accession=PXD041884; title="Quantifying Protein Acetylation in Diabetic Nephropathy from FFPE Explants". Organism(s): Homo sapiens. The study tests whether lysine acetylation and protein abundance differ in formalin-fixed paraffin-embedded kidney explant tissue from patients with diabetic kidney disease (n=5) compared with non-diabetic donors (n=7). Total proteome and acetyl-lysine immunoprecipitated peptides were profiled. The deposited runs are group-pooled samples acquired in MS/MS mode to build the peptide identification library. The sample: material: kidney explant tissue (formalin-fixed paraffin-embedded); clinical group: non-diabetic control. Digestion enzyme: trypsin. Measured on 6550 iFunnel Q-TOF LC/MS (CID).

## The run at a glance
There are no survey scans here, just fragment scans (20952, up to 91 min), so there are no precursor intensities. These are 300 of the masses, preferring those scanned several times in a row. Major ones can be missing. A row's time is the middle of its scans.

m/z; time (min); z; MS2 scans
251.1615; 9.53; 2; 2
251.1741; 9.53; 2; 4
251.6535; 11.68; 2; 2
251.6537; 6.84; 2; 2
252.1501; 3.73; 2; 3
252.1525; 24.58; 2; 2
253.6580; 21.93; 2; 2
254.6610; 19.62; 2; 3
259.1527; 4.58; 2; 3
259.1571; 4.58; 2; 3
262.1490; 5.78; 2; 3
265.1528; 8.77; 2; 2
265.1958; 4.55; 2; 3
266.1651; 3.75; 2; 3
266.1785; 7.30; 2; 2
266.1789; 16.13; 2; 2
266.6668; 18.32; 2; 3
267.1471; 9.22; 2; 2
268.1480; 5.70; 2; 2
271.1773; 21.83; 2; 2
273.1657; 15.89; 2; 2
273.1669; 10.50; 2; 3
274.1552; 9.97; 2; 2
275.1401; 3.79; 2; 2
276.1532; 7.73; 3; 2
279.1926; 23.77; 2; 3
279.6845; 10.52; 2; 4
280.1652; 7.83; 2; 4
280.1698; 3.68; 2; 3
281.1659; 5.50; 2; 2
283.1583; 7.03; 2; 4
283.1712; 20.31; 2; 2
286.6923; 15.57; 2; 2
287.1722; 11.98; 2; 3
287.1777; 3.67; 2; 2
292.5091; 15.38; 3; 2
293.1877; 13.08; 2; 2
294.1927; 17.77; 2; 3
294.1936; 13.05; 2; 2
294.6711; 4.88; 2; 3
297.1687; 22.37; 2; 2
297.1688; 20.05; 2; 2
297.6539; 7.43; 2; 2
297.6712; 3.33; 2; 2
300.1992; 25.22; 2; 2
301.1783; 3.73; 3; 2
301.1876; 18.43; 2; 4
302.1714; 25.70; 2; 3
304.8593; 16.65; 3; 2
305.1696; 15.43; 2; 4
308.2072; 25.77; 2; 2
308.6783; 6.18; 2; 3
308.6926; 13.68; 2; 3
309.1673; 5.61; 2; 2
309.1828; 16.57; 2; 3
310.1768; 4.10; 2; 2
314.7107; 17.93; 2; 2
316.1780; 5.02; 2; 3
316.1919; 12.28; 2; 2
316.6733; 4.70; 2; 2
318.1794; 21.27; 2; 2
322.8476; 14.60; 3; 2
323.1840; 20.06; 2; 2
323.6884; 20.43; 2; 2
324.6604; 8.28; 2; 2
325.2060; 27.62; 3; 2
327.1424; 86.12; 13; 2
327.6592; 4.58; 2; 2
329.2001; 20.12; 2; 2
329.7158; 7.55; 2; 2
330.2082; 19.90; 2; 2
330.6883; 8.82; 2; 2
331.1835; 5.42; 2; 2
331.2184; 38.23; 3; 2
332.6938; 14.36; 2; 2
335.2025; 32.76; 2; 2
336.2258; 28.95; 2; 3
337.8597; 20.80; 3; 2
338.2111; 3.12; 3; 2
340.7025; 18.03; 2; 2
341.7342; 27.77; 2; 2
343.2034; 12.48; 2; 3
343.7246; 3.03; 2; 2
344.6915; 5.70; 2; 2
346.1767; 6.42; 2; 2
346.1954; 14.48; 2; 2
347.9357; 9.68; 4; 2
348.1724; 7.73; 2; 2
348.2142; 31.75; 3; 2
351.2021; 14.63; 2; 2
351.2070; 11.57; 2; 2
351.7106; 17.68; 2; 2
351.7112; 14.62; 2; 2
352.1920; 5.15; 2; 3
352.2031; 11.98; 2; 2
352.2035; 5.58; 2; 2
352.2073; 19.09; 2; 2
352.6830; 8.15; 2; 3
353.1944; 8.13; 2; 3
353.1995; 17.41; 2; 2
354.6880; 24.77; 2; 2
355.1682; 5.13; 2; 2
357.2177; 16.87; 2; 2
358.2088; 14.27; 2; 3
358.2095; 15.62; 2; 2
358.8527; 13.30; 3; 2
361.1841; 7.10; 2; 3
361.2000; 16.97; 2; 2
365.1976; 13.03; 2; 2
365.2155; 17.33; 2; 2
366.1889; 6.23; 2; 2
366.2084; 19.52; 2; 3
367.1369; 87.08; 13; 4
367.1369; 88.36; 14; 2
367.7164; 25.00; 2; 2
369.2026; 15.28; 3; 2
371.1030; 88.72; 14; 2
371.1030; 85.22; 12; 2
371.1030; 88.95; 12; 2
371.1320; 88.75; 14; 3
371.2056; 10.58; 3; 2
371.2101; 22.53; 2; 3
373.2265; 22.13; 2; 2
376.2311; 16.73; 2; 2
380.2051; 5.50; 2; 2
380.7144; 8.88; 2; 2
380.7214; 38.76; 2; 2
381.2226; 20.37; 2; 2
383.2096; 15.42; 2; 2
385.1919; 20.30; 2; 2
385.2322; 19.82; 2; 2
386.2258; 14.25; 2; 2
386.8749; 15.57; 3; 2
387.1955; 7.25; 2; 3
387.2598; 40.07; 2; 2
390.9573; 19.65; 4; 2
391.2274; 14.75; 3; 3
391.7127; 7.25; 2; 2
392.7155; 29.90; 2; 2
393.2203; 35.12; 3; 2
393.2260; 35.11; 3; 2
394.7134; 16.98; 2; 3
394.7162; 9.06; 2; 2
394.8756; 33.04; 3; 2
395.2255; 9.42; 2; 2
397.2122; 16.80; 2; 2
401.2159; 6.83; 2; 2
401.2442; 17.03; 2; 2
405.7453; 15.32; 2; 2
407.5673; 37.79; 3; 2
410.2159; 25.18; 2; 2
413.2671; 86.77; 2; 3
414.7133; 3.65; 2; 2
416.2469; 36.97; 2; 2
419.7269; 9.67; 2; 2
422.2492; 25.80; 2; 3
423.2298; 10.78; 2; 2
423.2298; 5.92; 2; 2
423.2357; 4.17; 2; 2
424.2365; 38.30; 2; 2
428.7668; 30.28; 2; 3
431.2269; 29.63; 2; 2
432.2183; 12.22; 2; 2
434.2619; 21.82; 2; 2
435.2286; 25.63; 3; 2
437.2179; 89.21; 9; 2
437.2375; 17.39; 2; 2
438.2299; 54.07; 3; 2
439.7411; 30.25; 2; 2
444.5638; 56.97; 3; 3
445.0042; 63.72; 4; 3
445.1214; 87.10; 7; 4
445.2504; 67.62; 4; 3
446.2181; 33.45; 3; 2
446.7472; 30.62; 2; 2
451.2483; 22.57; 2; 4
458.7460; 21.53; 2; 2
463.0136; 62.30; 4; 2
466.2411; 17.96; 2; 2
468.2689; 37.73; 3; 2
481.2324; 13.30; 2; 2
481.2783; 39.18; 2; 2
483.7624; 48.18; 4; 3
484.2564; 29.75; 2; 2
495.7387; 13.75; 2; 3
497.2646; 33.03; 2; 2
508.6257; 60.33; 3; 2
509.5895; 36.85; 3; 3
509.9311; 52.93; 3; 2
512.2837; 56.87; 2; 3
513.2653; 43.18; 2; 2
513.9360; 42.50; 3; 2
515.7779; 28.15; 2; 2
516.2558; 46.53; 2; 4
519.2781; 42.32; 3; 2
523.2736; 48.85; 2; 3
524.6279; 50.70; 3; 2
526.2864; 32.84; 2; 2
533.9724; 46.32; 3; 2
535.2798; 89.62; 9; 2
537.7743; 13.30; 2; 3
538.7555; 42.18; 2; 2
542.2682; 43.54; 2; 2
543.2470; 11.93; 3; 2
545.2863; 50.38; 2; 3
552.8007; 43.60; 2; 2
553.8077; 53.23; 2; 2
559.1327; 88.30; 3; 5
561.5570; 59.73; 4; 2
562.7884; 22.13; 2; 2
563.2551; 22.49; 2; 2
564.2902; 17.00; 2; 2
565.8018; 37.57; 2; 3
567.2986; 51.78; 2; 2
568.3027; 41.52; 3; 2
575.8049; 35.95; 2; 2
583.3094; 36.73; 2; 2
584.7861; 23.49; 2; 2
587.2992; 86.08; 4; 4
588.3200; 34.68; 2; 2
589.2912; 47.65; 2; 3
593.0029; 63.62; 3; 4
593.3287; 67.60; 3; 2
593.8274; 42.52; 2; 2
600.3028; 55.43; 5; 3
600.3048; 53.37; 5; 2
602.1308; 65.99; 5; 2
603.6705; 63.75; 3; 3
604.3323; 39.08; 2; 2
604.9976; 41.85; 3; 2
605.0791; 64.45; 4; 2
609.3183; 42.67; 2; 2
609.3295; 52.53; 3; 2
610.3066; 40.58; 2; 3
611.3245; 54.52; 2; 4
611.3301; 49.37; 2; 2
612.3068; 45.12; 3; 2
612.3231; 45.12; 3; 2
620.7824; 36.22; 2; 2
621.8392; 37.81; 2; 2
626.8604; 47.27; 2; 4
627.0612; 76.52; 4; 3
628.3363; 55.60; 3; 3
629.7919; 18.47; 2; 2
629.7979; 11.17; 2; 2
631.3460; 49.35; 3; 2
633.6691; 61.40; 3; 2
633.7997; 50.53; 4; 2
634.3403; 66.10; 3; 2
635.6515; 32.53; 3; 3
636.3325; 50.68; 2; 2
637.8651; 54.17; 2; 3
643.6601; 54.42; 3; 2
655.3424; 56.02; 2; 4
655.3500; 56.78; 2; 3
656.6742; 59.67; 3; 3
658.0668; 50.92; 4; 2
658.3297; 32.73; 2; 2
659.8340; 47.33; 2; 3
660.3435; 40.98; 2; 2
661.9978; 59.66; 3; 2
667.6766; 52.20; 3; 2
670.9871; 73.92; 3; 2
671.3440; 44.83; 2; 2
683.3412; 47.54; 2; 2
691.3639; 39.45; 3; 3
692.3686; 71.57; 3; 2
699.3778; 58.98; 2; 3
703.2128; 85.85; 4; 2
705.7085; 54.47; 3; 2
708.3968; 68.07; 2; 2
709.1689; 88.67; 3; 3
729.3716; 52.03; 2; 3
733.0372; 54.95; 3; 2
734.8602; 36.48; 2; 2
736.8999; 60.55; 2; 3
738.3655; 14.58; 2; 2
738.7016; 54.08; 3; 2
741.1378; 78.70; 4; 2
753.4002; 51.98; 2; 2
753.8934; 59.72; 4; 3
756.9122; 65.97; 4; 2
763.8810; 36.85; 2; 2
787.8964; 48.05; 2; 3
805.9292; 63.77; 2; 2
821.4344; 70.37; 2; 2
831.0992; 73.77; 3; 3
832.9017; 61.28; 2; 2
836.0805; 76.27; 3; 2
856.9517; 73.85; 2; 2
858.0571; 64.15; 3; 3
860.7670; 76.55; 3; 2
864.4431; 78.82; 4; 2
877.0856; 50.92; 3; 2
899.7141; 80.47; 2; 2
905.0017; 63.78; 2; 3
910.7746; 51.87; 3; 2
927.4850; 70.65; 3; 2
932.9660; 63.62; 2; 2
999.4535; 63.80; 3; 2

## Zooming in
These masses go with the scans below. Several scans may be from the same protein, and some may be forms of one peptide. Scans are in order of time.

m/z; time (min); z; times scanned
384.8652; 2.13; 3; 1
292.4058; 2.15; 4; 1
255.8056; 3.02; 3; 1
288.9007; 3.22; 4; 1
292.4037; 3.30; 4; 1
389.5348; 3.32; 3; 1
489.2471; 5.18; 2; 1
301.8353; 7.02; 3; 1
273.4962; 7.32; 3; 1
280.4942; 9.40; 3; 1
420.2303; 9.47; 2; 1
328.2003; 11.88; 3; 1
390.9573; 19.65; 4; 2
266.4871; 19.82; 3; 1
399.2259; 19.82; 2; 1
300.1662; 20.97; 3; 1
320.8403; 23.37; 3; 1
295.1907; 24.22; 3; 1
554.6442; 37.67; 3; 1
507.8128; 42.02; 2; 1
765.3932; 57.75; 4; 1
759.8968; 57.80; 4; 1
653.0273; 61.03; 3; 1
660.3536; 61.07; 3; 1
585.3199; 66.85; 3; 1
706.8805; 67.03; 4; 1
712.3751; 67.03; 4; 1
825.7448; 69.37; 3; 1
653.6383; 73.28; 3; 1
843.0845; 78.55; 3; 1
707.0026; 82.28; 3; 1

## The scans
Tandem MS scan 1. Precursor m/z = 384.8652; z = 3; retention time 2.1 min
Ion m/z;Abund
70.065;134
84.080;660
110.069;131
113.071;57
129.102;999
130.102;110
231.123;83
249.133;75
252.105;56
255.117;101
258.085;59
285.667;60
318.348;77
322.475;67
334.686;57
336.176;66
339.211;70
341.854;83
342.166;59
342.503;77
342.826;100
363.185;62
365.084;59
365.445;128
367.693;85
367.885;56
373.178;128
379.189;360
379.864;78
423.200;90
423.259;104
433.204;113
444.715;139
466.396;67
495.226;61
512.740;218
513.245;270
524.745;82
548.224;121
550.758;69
Fragment assignments:
P immonium	70.065
K-17 immonium	84.080
H immonium	110.069
b2-17	249.133
y9^3+	342.166
y9^3+ iso1	342.503
prec-17^3+	379.189
y3	433.204
y9^2+	512.740
y9^2+ iso1	513.245
y4	548.224
Ranked matches:
  KHGGPKDEER | 90%

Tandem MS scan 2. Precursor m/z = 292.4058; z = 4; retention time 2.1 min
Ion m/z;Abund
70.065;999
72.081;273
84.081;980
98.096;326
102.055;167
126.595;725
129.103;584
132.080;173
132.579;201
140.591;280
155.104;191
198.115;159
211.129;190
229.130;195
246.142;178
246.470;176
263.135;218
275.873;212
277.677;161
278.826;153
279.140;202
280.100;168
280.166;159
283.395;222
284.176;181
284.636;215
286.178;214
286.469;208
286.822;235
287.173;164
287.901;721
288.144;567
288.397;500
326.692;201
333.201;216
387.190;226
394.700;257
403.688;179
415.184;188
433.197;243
Fragment assignments: -
Ranked matches: not identified

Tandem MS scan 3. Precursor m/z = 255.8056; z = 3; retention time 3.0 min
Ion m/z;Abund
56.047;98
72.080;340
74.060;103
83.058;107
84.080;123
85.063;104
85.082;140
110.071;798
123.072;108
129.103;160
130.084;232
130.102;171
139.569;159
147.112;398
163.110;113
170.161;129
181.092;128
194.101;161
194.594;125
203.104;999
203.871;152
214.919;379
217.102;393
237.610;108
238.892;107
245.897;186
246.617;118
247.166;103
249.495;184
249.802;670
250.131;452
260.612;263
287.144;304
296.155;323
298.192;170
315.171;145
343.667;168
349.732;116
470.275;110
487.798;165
Fragment assignments:
V immonium	72.080
y1^2+	74.060
H immonium	110.071
y1-18	129.103
b3-18^2+	139.569
y1	147.112
b4^2+	217.102
prec-18^3+	249.802
prec-17^3+	250.131
y4	470.275
Ranked matches:
  HGTHSVK | 90%

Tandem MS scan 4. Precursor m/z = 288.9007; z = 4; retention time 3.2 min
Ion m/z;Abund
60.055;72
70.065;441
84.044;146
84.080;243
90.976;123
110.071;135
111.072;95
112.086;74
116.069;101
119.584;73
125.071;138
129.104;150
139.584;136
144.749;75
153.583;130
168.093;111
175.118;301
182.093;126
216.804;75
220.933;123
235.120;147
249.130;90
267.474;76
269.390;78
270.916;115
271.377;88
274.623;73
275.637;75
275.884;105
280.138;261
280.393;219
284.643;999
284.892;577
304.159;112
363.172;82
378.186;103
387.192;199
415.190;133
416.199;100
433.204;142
Fragment assignments:
P immonium	70.065
E-18 immonium	84.044
K-17 immonium	84.080
H immonium	110.071
R-17 immonium	112.086
b2-17^2+	125.071
b3-17^2+	153.583
y1	175.118
b4-17^2+	182.093
b2-17	249.130
y4^2+	274.623
prec-17^4+	284.643
prec-17^4+ iso1	284.892
y2	304.159
b4-17	363.172
y6-18^2+	378.186
y6^2+	387.192
y3-18	415.190
y3	433.204
Ranked matches:
  KHGGPKDEER | 99%

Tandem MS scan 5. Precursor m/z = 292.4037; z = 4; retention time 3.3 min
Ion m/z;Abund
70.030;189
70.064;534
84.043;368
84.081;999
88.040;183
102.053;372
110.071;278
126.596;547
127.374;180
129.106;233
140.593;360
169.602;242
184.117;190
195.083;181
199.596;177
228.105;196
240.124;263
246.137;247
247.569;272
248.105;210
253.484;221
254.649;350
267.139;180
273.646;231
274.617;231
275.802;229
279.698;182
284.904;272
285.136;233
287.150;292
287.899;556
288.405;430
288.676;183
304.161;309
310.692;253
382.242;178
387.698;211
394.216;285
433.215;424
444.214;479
Fragment assignments:
P immonium	70.064
E-18 immonium	84.043
K-17 immonium	84.081
D immonium	88.040
E immonium	102.053
H immonium	110.071
b2^2+	140.593
b5^2+	246.137
y4^2+	274.617
prec-18^4+	287.899
y2	304.161
b4	394.216
y8^2+	444.214
Ranked matches:
  K[Methyl]HGGPKDEER | 85%
  something else | 15%

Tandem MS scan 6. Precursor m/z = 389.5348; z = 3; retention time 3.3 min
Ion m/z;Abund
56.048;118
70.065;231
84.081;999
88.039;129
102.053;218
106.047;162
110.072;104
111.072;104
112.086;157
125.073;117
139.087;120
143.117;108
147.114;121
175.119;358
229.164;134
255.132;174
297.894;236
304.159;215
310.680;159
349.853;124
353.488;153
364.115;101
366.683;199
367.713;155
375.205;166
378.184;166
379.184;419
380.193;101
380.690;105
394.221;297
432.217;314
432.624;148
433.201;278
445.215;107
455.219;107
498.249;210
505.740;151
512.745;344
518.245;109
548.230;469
Compared with scan 1, this peptide measures about 14.01 Da heavier. Recurring here: scan 1's y3, y4 and y9^2+.
Fragment assignments:
P immonium	70.065
K-17 immonium	84.081
D immonium	88.039
H immonium	110.072
R-17 immonium	112.086
y1	175.119
y2	304.159
y6-18^2+	378.184
b4	394.221
b8^2+	432.217
y3	433.201
y9^2+	512.745
y4	548.230
Ranked matches:
  K[Methyl]HGGPKDEER | 90%

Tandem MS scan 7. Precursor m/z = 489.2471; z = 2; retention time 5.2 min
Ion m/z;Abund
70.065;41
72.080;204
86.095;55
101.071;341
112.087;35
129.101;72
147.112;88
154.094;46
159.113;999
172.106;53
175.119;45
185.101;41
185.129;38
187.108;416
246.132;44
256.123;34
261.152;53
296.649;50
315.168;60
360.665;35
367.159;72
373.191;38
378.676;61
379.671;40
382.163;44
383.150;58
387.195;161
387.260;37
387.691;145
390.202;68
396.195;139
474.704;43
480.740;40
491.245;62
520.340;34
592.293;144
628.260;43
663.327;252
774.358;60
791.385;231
Fragment assignments:
V immonium	72.080
Q immonium	101.071
y1-18	129.101
y1	147.112
a2	159.113
b2	187.108
y4^2+	246.132
y2	261.152
y5^2+	296.649
b3	315.168
y7-18^2+	387.195
y7-17^2+	387.691
y3	390.202
y7^2+	396.195
prec-17^2+	480.740
y4	491.245
y5	592.293
y6	663.327
y7-17	774.358
y7	791.385
Ranked matches:
  SVQATTENK | 99%

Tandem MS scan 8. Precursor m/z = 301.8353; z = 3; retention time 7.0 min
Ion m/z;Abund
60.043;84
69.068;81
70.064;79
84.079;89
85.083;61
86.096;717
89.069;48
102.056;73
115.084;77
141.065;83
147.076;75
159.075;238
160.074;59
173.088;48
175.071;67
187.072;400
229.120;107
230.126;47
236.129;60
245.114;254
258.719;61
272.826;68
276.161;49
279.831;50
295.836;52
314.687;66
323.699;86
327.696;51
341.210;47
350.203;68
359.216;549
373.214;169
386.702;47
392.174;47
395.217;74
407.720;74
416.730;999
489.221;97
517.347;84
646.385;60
Fragment assignments:
L/I immonium	86.096
E immonium	102.056
a2	159.075
b2	187.072
prec-18^3+	295.836
y5^2+	323.699
y6^2+	359.216
y7-18^2+	407.720
y7^2+	416.730
y4	517.347
y5	646.385
Ranked matches:
  ADAETLRK | 85%
  something else | 15%

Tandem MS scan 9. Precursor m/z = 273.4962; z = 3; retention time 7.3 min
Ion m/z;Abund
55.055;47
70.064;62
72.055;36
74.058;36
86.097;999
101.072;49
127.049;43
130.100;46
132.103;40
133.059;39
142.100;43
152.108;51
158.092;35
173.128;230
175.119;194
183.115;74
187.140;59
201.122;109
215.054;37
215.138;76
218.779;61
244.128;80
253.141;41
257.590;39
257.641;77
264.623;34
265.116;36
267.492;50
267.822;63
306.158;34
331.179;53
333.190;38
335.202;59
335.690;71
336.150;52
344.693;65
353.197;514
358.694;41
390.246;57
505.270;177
Fragment assignments:
L/I immonium	86.097
y1-17	158.092
internal-TV-28	173.128
y1	175.119
internal-TV-18	183.115
internal-TV	201.122
b2	215.138
internal-DK	244.128
y4^2+	253.141
prec-18^3+	267.492
prec-17^3+	267.822
y6^2+	353.197
y3	390.246
y4	505.270
Ranked matches:
  LTVDKSR | 98%

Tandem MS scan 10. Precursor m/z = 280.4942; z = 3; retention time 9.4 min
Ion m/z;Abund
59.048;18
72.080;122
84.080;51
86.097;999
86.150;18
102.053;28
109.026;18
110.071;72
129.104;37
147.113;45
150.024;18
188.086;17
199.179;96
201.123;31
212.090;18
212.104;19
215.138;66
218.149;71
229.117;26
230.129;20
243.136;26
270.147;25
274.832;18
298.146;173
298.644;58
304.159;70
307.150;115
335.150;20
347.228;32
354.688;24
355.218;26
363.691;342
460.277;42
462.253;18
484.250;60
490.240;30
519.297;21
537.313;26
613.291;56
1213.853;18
Fragment assignments:
K-17 immonium	84.080
L/I immonium	86.097
E immonium	102.053
H immonium	110.071
y1	147.113
a2	199.179
y2-17	201.123
y2	218.149
y5-18^2+	298.146
y5^2+	307.150
y6-18^2+	354.688
y6^2+	363.691
y4	484.250
y5	613.291
Ranked matches:
  LLEEHAK | 90%

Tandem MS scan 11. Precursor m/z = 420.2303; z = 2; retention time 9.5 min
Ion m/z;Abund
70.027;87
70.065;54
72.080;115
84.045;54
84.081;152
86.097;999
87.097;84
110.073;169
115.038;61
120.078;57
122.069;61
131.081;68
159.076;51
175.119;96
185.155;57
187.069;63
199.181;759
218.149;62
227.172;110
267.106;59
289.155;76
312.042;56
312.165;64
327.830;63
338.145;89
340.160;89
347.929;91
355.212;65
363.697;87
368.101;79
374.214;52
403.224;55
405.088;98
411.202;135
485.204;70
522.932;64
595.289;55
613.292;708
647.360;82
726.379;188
The same neutral mass as scan 10, in a different charge state and at about the same time. The peaks in common include scan 10's y2, y5 and y6^2+.
Fragment assignments:
E-18 immonium	84.045
K-17 immonium	84.081
L/I immonium	86.097
H immonium	110.073
a2	199.181
y2	218.149
b2	227.172
internal-EHA	338.145
y3	355.212
y6^2+	363.697
y5-18	595.289
y5	613.292
y6	726.379
Ranked matches:
  LLEEHAK | 75%
  something else | 25%

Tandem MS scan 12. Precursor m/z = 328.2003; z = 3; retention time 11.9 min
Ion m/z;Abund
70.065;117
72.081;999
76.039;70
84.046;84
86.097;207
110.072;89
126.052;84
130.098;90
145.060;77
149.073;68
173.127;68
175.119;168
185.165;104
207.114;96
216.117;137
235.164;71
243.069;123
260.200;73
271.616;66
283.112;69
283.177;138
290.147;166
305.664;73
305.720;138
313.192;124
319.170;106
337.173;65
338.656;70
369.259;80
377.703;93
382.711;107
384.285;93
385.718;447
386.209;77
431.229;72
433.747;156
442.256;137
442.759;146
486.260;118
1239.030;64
Fragment assignments:
P immonium	70.065
V immonium	72.081
L/I immonium	86.097
y1	175.119
a2	185.165
y2	290.147
b3	369.259
y6^2+	385.718
y7-17^2+	433.747
y7^2+	442.256
y7^2+ iso1	442.759
y4	486.260
Ranked matches:
  VLRQPVDR | 90%

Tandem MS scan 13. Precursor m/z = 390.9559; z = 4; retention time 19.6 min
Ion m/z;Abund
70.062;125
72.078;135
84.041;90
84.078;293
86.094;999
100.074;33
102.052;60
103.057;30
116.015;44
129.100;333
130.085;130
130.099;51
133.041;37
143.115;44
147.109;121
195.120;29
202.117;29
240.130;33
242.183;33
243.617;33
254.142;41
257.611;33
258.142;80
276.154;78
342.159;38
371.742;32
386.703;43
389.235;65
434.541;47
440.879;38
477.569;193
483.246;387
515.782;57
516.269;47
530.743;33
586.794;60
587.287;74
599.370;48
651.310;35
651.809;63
Fragment assignments: -
Ranked matches: no confident match

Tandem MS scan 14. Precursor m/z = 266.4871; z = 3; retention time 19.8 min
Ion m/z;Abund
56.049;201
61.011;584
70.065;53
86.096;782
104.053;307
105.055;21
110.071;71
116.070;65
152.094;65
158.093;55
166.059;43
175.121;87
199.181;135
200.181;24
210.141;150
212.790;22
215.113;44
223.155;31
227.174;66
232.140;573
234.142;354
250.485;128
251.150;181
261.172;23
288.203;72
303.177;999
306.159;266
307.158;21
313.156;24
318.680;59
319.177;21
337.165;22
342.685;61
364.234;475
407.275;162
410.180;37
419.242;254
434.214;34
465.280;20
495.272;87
Fragment assignments:
L/I immonium	86.096
M immonium	104.053
M immonium iso1	105.055
H immonium	110.071
y3^2+	152.094
y1-17	158.093
y1	175.121
y2-17	215.113
a2	223.155
y2	232.140
b2	251.150
y3	303.177
y6^2+	342.685
b3	364.234
y4	434.214
b4	495.272
Ranked matches:
  LHIMAGR | 99%

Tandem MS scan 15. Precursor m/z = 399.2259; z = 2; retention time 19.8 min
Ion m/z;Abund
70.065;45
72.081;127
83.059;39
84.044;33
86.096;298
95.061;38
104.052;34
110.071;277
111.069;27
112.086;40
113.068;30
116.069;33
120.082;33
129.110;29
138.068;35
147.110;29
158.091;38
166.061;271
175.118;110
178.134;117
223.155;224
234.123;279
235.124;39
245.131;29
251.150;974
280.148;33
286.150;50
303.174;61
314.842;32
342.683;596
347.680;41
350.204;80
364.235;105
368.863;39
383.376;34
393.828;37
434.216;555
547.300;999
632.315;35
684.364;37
Same neutral mass as scan 14, at another charge and at about the same time. Recurring here: that scan's b2, b3, y1, y3, y4 and y6^2+.
Fragment assignments:
L/I immonium	86.096
M immonium	104.052
H immonium	110.071
R-17 immonium	112.086
y1-17	158.091
y1	175.118
a2	223.155
internal-IM	245.131
b2	251.150
y3-17	286.150
y3	303.174
y6^2+	342.683
b3	364.235
y4	434.216
y5	547.300
y6	684.364
Ranked matches:
  LHIMAGR | 99%

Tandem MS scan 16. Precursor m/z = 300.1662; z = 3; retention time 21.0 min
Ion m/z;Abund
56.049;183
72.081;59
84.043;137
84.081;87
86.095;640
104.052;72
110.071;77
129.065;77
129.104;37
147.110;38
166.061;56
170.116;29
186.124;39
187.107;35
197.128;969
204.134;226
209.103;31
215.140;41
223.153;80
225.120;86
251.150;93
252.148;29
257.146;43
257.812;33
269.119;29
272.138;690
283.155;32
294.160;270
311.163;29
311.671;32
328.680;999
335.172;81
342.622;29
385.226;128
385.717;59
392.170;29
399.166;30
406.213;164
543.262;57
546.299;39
Fragment assignments:
E-18 immonium	84.043
K-17 immonium	84.081
L/I immonium	86.095
M immonium	104.052
H immonium	110.071
y1-18	129.104
y1	147.110
y2-18	186.124
y2-17	187.107
y2	204.134
internal-HA	209.103
a2	215.140
internal-LH-28	223.153
b2-18	225.120
internal-LH	251.150
y5^2+	272.138
prec-18^3+	294.160
y6^2+	328.680
y3	335.172
y7^2+	385.226
y4	406.213
y5	543.262
b5-18	546.299
Ranked matches:
  EILHAMGK | 99%

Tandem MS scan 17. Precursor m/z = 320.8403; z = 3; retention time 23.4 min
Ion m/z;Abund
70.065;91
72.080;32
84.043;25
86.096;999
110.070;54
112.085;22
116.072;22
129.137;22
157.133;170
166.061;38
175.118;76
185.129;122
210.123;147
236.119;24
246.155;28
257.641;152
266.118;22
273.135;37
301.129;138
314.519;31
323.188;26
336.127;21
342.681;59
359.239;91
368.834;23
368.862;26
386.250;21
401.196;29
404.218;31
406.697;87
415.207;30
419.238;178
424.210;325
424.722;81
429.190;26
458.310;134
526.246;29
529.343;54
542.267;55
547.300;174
Fragment assignments:
P immonium	70.065
L/I immonium	86.096
H immonium	110.070
R-17 immonium	112.085
y1	175.118
y3^2+	210.123
b4^2+	236.119
internal-YH-28	273.135
internal-YH	301.129
y6^2+	342.681
y3	419.238
y7^2+	424.210
b5	542.267
y5	547.300
Ranked matches:
  LYHGAPFR | 99%

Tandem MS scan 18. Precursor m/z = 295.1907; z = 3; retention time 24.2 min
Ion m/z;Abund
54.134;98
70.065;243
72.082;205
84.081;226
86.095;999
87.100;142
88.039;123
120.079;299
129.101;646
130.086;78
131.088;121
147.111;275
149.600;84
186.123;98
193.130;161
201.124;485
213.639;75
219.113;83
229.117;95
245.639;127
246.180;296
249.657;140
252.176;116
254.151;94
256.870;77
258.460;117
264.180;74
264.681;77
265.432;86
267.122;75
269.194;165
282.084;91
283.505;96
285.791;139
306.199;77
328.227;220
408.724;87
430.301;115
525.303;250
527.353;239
Fragment assignments:
P immonium	70.065
V immonium	72.082
K-17 immonium	84.081
L/I immonium	86.095
L/I immonium iso1	87.100
a1	88.039
y1-18	129.101
y1-17	130.086
y1	147.111
a2	201.124
b2	229.117
y2	246.180
b5-18^2+	254.151
y5^2+	264.180
y6^2+	328.227
y4	430.301
b5	525.303
y5	527.353
Ranked matches:
  DLKPAIVK | 99%

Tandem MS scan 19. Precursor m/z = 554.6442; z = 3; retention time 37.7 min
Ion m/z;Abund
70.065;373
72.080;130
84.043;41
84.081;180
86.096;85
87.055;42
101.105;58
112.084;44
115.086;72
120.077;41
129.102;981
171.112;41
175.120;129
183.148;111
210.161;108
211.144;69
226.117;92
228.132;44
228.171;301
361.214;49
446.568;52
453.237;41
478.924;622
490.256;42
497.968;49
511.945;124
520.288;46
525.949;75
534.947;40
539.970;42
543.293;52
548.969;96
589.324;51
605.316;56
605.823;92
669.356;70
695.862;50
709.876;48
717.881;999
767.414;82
Fragment assignments:
V immonium	72.080
Q-17 immonium	84.043
K-17 immonium	84.081
L/I immonium	86.096
N immonium	87.055
a1	101.105
y1	175.120
b2-18	210.161
b2-17	211.144
b2	228.171
y12^3+	478.924
y13^3+	511.945
prec-17^3+	548.969
y12^2+	717.881
y13^2+	767.414
Ranked matches:
  KVVQQLRLEAGLNR, carrying a potassium ion in place of a proton (+37.956 Da) at an undetermined site | 40%
  something else | 60%

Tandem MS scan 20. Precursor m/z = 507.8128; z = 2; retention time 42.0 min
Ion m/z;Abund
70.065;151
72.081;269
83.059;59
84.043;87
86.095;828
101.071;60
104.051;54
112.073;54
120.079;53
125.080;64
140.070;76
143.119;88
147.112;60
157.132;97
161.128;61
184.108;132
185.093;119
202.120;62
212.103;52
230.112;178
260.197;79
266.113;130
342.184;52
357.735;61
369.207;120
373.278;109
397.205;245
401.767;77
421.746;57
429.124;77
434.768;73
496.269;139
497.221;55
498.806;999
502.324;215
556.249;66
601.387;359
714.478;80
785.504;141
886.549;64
Fragment assignments:
V immonium	72.081
E-18 immonium	84.043
L/I immonium	86.095
a1	101.071
y1	147.112
a2	202.120
b2-18	212.103
b2	230.112
y2	260.197
y6^2+	357.735
y3	373.278
b4-17	397.205
y8-18^2+	434.768
b5-17	496.269
prec-18^2+	498.806
y4	502.324
y5	601.387
y6	714.478
y7	785.504
y8	886.549
Ranked matches:
  QTALVELLK | 99%

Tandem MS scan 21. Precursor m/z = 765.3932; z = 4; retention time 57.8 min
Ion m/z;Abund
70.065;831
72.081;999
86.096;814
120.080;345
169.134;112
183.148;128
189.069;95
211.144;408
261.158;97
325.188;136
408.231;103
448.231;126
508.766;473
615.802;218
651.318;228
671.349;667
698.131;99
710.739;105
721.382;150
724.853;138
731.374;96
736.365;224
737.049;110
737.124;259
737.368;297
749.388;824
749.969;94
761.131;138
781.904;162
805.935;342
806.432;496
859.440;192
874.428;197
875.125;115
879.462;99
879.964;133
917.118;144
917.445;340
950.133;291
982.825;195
Fragment assignments:
P immonium	70.065
V immonium	72.081
L/I immonium	86.096
F immonium	120.080
a2	183.148
b2	211.144
internal-FI	261.158
internal-PVQ	325.188
y10^2+	508.766
y13^2+	671.349
y29^4+	737.124
y29^4+ iso1	737.368
y15^2+	749.388
prec-17^4+	761.131
y16^2+	805.935
y16^2+ iso1	806.432
b8	874.428
y17^2+	879.462
y17^2+ iso1	879.964
y27^3+	917.118
y27^3+ iso1	917.445
y28^3+	950.133
Ranked matches:
  LPVQTSPEGLDAAFIGVPLDTGTSNRPGAR with a sodium ion in place of a proton (+21.982 Da); the site is not settled | 40%
  something else | 60%

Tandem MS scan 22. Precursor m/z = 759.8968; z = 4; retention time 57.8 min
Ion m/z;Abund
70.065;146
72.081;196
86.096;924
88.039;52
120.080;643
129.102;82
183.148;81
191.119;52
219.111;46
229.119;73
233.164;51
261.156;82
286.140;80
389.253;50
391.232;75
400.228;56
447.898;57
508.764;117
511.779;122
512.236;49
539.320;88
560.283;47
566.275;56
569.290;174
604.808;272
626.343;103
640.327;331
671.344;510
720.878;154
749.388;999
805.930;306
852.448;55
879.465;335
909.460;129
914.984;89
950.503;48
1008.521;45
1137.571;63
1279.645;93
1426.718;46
Fragment assignments:
P immonium	70.065
V immonium	72.081
L/I immonium	86.096
D immonium	88.039
F immonium	120.080
a2	183.148
internal-AF-28	191.119
internal-AF	219.111
internal-LD	229.119
internal-FI-28	233.164
internal-FI	261.156
internal-TSP	286.140
y4	400.228
y13^3+	447.898
y10^2+	508.764
internal-PEGLD	512.236
b5	539.320
y11^2+	566.275
b6	626.343
y13^2+	671.344
y14^2+	720.878
y15^2+	749.388
y16^2+	805.930
b8	852.448
y17^2+	879.465
b9	909.460
y18^2+	914.984
y19^2+	950.503
b11	1137.571
b13	1279.645
b14	1426.718
Ranked matches:
  LPVQTSPEGLDAAFIGVPLDTGTSNRPGAR | 85%
  something else | 15%

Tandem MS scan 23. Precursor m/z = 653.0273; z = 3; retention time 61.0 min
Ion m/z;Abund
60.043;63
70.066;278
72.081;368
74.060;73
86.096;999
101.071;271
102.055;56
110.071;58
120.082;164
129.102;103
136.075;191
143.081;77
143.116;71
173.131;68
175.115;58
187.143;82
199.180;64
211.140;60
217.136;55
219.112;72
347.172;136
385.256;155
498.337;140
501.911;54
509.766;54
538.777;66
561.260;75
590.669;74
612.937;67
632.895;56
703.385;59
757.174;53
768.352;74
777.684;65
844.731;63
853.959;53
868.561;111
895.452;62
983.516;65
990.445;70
Fragment assignments:
S immonium	60.043
P immonium	70.066
V immonium	72.081
T immonium	74.060
L/I immonium	86.096
Q immonium	101.071
F immonium	120.082
y1	175.115
b2	219.112
b3	347.172
y3	385.256
y4	498.337
b5	561.260
y8	868.561
b10	990.445
Ranked matches:
  AFQVDPTSGSVTLGVLPLR | 90%

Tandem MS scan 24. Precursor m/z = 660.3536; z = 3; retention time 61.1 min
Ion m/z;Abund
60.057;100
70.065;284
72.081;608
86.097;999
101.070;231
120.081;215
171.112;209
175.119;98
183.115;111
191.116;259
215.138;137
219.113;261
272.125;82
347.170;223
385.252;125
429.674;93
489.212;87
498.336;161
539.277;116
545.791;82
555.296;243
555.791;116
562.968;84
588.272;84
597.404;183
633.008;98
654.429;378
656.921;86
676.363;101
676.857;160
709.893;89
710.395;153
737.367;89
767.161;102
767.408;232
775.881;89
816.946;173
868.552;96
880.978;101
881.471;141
Compared with scan 23, the neutral mass is about 21.98 Da heavier. Shared peaks include that scan's b2, b3, y1, y3, y4 and y8.
Fragment assignments:
P immonium	70.065
V immonium	72.081
L/I immonium	86.097
Q immonium	101.070
F immonium	120.081
internal-LG	171.112
y1	175.119
a2	191.116
internal-TL	215.138
b2	219.113
b3	347.170
y3	385.252
y4	498.336
y5	597.404
y6	654.429
y15^2+	767.408
y16^2+	816.946
y8	868.552
y17^2+	880.978
Ranked matches:
  AFQVDPTSGSVTLGVLPLR with a sodium ion in place of a proton (+21.982 Da) (unlocalised) | 90%

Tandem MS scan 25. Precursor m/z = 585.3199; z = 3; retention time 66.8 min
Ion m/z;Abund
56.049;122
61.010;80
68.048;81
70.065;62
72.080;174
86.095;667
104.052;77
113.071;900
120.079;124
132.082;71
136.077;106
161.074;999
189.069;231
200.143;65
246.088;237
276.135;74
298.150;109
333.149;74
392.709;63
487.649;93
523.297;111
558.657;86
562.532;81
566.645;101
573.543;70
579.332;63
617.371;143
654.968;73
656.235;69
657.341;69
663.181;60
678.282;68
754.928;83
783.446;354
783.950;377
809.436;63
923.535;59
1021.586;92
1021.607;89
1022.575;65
Fragment assignments:
V immonium	72.080
L/I immonium	86.095
M immonium	104.052
F immonium	120.079
Y immonium	136.077
a2	161.074
b2	189.069
b3	246.088
internal-GAF	276.135
y10^2+	617.371
y13^2+	754.928
y14^2+	783.446
y14^2+ iso1	783.950
y6	809.436
y8	1021.586
Ranked matches:
  GMGGAFVLVLYDEIK[Methyl]K | 25%
  GMGGAFVLVLYDE[Methyl]IKK | 5%
  GMGGAFVLVLYD[Methyl]EIKK | 5%
  something else | 65%
These differ only in where the modification sits.

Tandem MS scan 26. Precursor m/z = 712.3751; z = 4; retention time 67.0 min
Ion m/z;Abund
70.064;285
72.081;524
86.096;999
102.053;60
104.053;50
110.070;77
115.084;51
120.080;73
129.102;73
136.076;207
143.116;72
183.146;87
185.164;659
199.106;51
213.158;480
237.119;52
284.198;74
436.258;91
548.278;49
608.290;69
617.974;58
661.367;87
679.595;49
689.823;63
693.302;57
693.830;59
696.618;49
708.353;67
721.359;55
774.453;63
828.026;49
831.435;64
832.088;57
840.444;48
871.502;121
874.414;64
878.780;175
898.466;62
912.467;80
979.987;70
Fragment assignments:
P immonium	70.064
V immonium	72.081
L/I immonium	86.096
M immonium	104.053
H immonium	110.070
y1-18	129.102
Y immonium	136.076
a2	185.164
b2	213.158
b3	284.198
y8^2+	436.258
y5	548.278
y6	661.367
y7	774.453
y23^3+	831.435
y8	871.502
y25^3+	878.780
Ranked matches:
  IVAAGC[Carbamidomethyl]IPLTLGGDHTITYPILQAMAK with a sodium ion in place of a proton (+21.982 Da); the site is not settled | 40%
  something else | 60%

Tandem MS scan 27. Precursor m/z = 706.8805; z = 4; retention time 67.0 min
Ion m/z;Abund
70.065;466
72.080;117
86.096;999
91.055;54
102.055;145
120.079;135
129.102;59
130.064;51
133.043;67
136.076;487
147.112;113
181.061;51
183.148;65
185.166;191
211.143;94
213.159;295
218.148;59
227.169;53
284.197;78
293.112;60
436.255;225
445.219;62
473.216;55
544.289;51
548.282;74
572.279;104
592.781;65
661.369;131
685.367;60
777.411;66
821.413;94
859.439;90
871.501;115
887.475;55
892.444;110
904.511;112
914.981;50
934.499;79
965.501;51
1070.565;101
Fragment assignments:
P immonium	70.065
V immonium	72.080
L/I immonium	86.096
y1-18	129.102
C(cam) immonium	133.043
Y immonium	136.076
y1	147.112
internal-IP-28	183.148
a2	185.166
internal-IP	211.143
b2	213.159
y2	218.148
b3	284.197
y8^2+	436.255
a6	544.289
y5	548.282
b6	572.279
y6	661.369
b7	685.367
y15-17^2+	821.413
y8	871.501
y17^2+	914.981
y18^2+	965.501
y20^2+	1070.565
Ranked matches:
  IVAAGC[Carbamidomethyl]IPLTLGGDHTITYPILQAMAK | 90%

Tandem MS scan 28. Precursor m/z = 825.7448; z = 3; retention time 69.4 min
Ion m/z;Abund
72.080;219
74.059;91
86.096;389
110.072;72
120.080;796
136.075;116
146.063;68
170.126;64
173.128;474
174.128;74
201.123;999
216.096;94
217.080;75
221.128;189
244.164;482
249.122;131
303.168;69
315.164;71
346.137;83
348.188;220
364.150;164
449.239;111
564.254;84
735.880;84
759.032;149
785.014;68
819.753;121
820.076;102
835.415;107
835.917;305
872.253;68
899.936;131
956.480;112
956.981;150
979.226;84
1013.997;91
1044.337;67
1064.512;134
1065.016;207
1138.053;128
Fragment assignments:
V immonium	72.080
y1^2+	74.059
L/I immonium	86.096
H immonium	110.072
F immonium	120.080
a2	173.128
b2	201.123
internal-TD	217.080
internal-FT-28	221.128
y2	244.164
internal-FT	249.122
internal-FTD-18	346.137
b3	348.188
internal-FTD	364.150
b4	449.239
b5	564.254
y20^3+	759.032
prec-18^3+	819.753
prec-17^3+	820.076
y15^2+	835.415
y16^2+	899.936
y17^2+	956.480
y17^2+ iso1	956.981
y18^2+	1013.997
y19^2+	1064.512
y19^2+ iso1	1065.016
y20^2+	1138.053
Ranked matches:
  SLFTDLEAENDVLHC[Carbamidomethyl]VAFAVPK | 90%

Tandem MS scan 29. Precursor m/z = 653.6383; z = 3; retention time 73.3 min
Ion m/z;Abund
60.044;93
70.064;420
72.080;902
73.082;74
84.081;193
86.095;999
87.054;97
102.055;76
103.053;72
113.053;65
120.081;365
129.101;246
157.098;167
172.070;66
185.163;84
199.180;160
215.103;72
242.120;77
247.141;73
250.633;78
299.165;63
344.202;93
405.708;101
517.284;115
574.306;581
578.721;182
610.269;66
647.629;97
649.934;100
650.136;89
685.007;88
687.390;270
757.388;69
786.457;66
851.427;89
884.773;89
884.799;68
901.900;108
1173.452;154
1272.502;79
Fragment assignments:
S immonium	60.044
V immonium	72.080
L/I immonium	86.095
N immonium	87.054
E immonium	102.055
F immonium	120.081
a2	129.101
b2	157.098
internal-FV	247.141
y4-17^2+	250.633
y6^2+	344.202
y4	517.284
y5	574.306
prec-18^3+	647.629
y6	687.390
y7	786.457
y15^2+	901.900
b10	1173.452
b11	1272.502
Ranked matches:
  GVNEC[Carbamidomethyl]DIESFVLGVWGR and a sodium ion in place of a proton (+21.982 Da), position not fixed by the fragments | 40%
  something else | 60%

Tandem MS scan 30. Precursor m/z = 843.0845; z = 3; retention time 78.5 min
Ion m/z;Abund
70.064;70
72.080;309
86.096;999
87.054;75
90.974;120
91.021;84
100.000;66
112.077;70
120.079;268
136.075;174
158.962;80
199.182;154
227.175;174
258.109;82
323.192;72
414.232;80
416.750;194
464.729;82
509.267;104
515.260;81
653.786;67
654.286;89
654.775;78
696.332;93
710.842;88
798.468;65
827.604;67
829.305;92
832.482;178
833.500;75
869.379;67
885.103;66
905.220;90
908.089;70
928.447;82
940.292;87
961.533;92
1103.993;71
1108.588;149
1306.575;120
Fragment assignments:
P immonium	70.064
V immonium	72.080
L/I immonium	86.096
N immonium	87.054
F immonium	120.079
Y immonium	136.075
internal-LL	227.175
y7^2+	416.750
y4	509.267
b11^2+	653.786
b11^2+ iso1	654.286
y7	832.482
y8	961.533
y9	1108.588
b11	1306.575
Ranked matches:
  DNTAVHQVYYDIFEPLLSQFK | 90%

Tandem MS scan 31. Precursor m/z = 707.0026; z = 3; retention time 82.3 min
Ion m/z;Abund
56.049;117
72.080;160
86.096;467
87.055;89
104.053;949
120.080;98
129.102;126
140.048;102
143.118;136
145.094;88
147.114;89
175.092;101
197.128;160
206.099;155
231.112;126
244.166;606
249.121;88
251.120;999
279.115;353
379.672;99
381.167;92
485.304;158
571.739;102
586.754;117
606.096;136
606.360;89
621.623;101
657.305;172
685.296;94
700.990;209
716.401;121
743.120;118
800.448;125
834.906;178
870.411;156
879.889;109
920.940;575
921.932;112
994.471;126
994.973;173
Fragment assignments:
L/I immonium	86.096
M immonium	104.053
F immonium	120.080
y1-18	129.102
y1	147.114
internal-FT-18	231.112
y2	244.166
internal-FT	249.121
a2	251.120
b2	279.115
y4	485.304
prec-18^3+	700.990
y7	800.448
y15^2+	834.906
y16^2+	870.411
y17^2+	920.940
y18^2+	994.471
y18^2+ iso1	994.973
Ranked matches:
  MFTAGIDLMDMASDILQPK plus a sodium ion in place of a proton (+21.982 Da), site not determined | 40%
  something else | 60%

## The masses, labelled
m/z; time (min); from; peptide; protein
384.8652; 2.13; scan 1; KHGGPKDEER; SOD1
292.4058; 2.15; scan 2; unassigned; -
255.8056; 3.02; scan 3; HGTHSVK; TINAGL1
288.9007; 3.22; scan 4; KHGGPKDEER; SOD1
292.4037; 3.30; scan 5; K[Methyl]HGGPKDEER; SOD1
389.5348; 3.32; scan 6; K[Methyl]HGGPKDEER; SOD1
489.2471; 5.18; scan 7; SVQATTENK; ECH1
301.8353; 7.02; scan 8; ADAETLRK; ANXA5
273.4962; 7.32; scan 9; LTVDKSR; Immunoglobulin gamma-1 heavy chain (P0DOX5) (or a close relative)
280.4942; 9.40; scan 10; LLEEHAK; BCAP31
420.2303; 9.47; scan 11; LLEEHAK (uncertain); BCAP31, if the peptide is right
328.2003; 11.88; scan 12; VLRQPVDR; MAOB
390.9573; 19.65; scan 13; unassigned; -
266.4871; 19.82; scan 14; LHIMAGR; HPX (or a close relative)
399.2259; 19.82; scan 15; LHIMAGR; HPX (or a close relative)
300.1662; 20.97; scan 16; EILHAMGK; MAOB
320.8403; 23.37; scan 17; LYHGAPFR; AGMAT
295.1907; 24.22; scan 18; DLKPAIVK; A2M (or a close relative)
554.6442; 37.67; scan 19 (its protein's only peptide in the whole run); KVVQQLRLEAGLNR and a potassium ion in place of a proton (+37.956 Da), position not fixed by the fragments (only a guess); GNG5, if the peptide is right (rests on one peptide)
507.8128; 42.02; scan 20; QTALVELLK; ALB of Bos taurus, a contaminant
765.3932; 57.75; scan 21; LPVQTSPEGLDAAFIGVPLDTGTSNRPGAR plus a sodium ion in place of a proton (+21.982 Da), site not determined (only a guess); AGMAT, if the peptide is right
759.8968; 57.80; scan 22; LPVQTSPEGLDAAFIGVPLDTGTSNRPGAR; AGMAT
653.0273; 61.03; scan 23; AFQVDPTSGSVTLGVLPLR; CDH16
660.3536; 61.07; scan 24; AFQVDPTSGSVTLGVLPLR + a sodium ion in place of a proton (+21.982 Da) (site open); CDH16
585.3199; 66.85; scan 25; GMGGAFVLVLYDEIK[Methyl]K (only a guess); SLC25A5 (or a close relative), if the peptide is right
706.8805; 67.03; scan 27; IVAAGC[Carbamidomethyl]IPLTLGGDHTITYPILQAMAK; AGMAT
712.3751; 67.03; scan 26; IVAAGC[Carbamidomethyl]IPLTLGGDHTITYPILQAMAK + a sodium ion in place of a proton (+21.982 Da) (site open) (only a guess); AGMAT, if the peptide is right
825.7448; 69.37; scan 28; SLFTDLEAENDVLHC[Carbamidomethyl]VAFAVPK; A2M
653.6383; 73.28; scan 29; GVNEC[Carbamidomethyl]DIESFVLGVWGR, carrying a sodium ion in place of a proton (+21.982 Da) at an undetermined site (only a guess); TINAGL1, if the peptide is right
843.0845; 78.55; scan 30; DNTAVHQVYYDIFEPLLSQFK; FAM151A
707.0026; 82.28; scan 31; MFTAGIDLMDMASDILQPK, carrying a sodium ion in place of a proton (+21.982 Da) at an undetermined site (only a guess); ECH1, if the peptide is right

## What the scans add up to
- Scans 12 and 16: 2 peptides of Amine oxidase [flavin-containing] B (MAOB, P27338). These scans cover residues 413-420 and 449-456 of its 520 residues.
- Scans 17, 22 and 27: 3 peptides of Guanidino acid hydrolase, mitochondrial (AGMAT, Q9BSE5). These scans cover residues 62-91, 148-174 and 199-206 of its 352 residues. Scans 21 and 26 may belong here too.
- Scans 18 and 28: 2 peptides of Alpha-2-macroglobulin (A2M, P01023). These scans cover residues 72-93 and 1441-1448 of its 1474 residues. 1 of the peptides could also come from a close relative.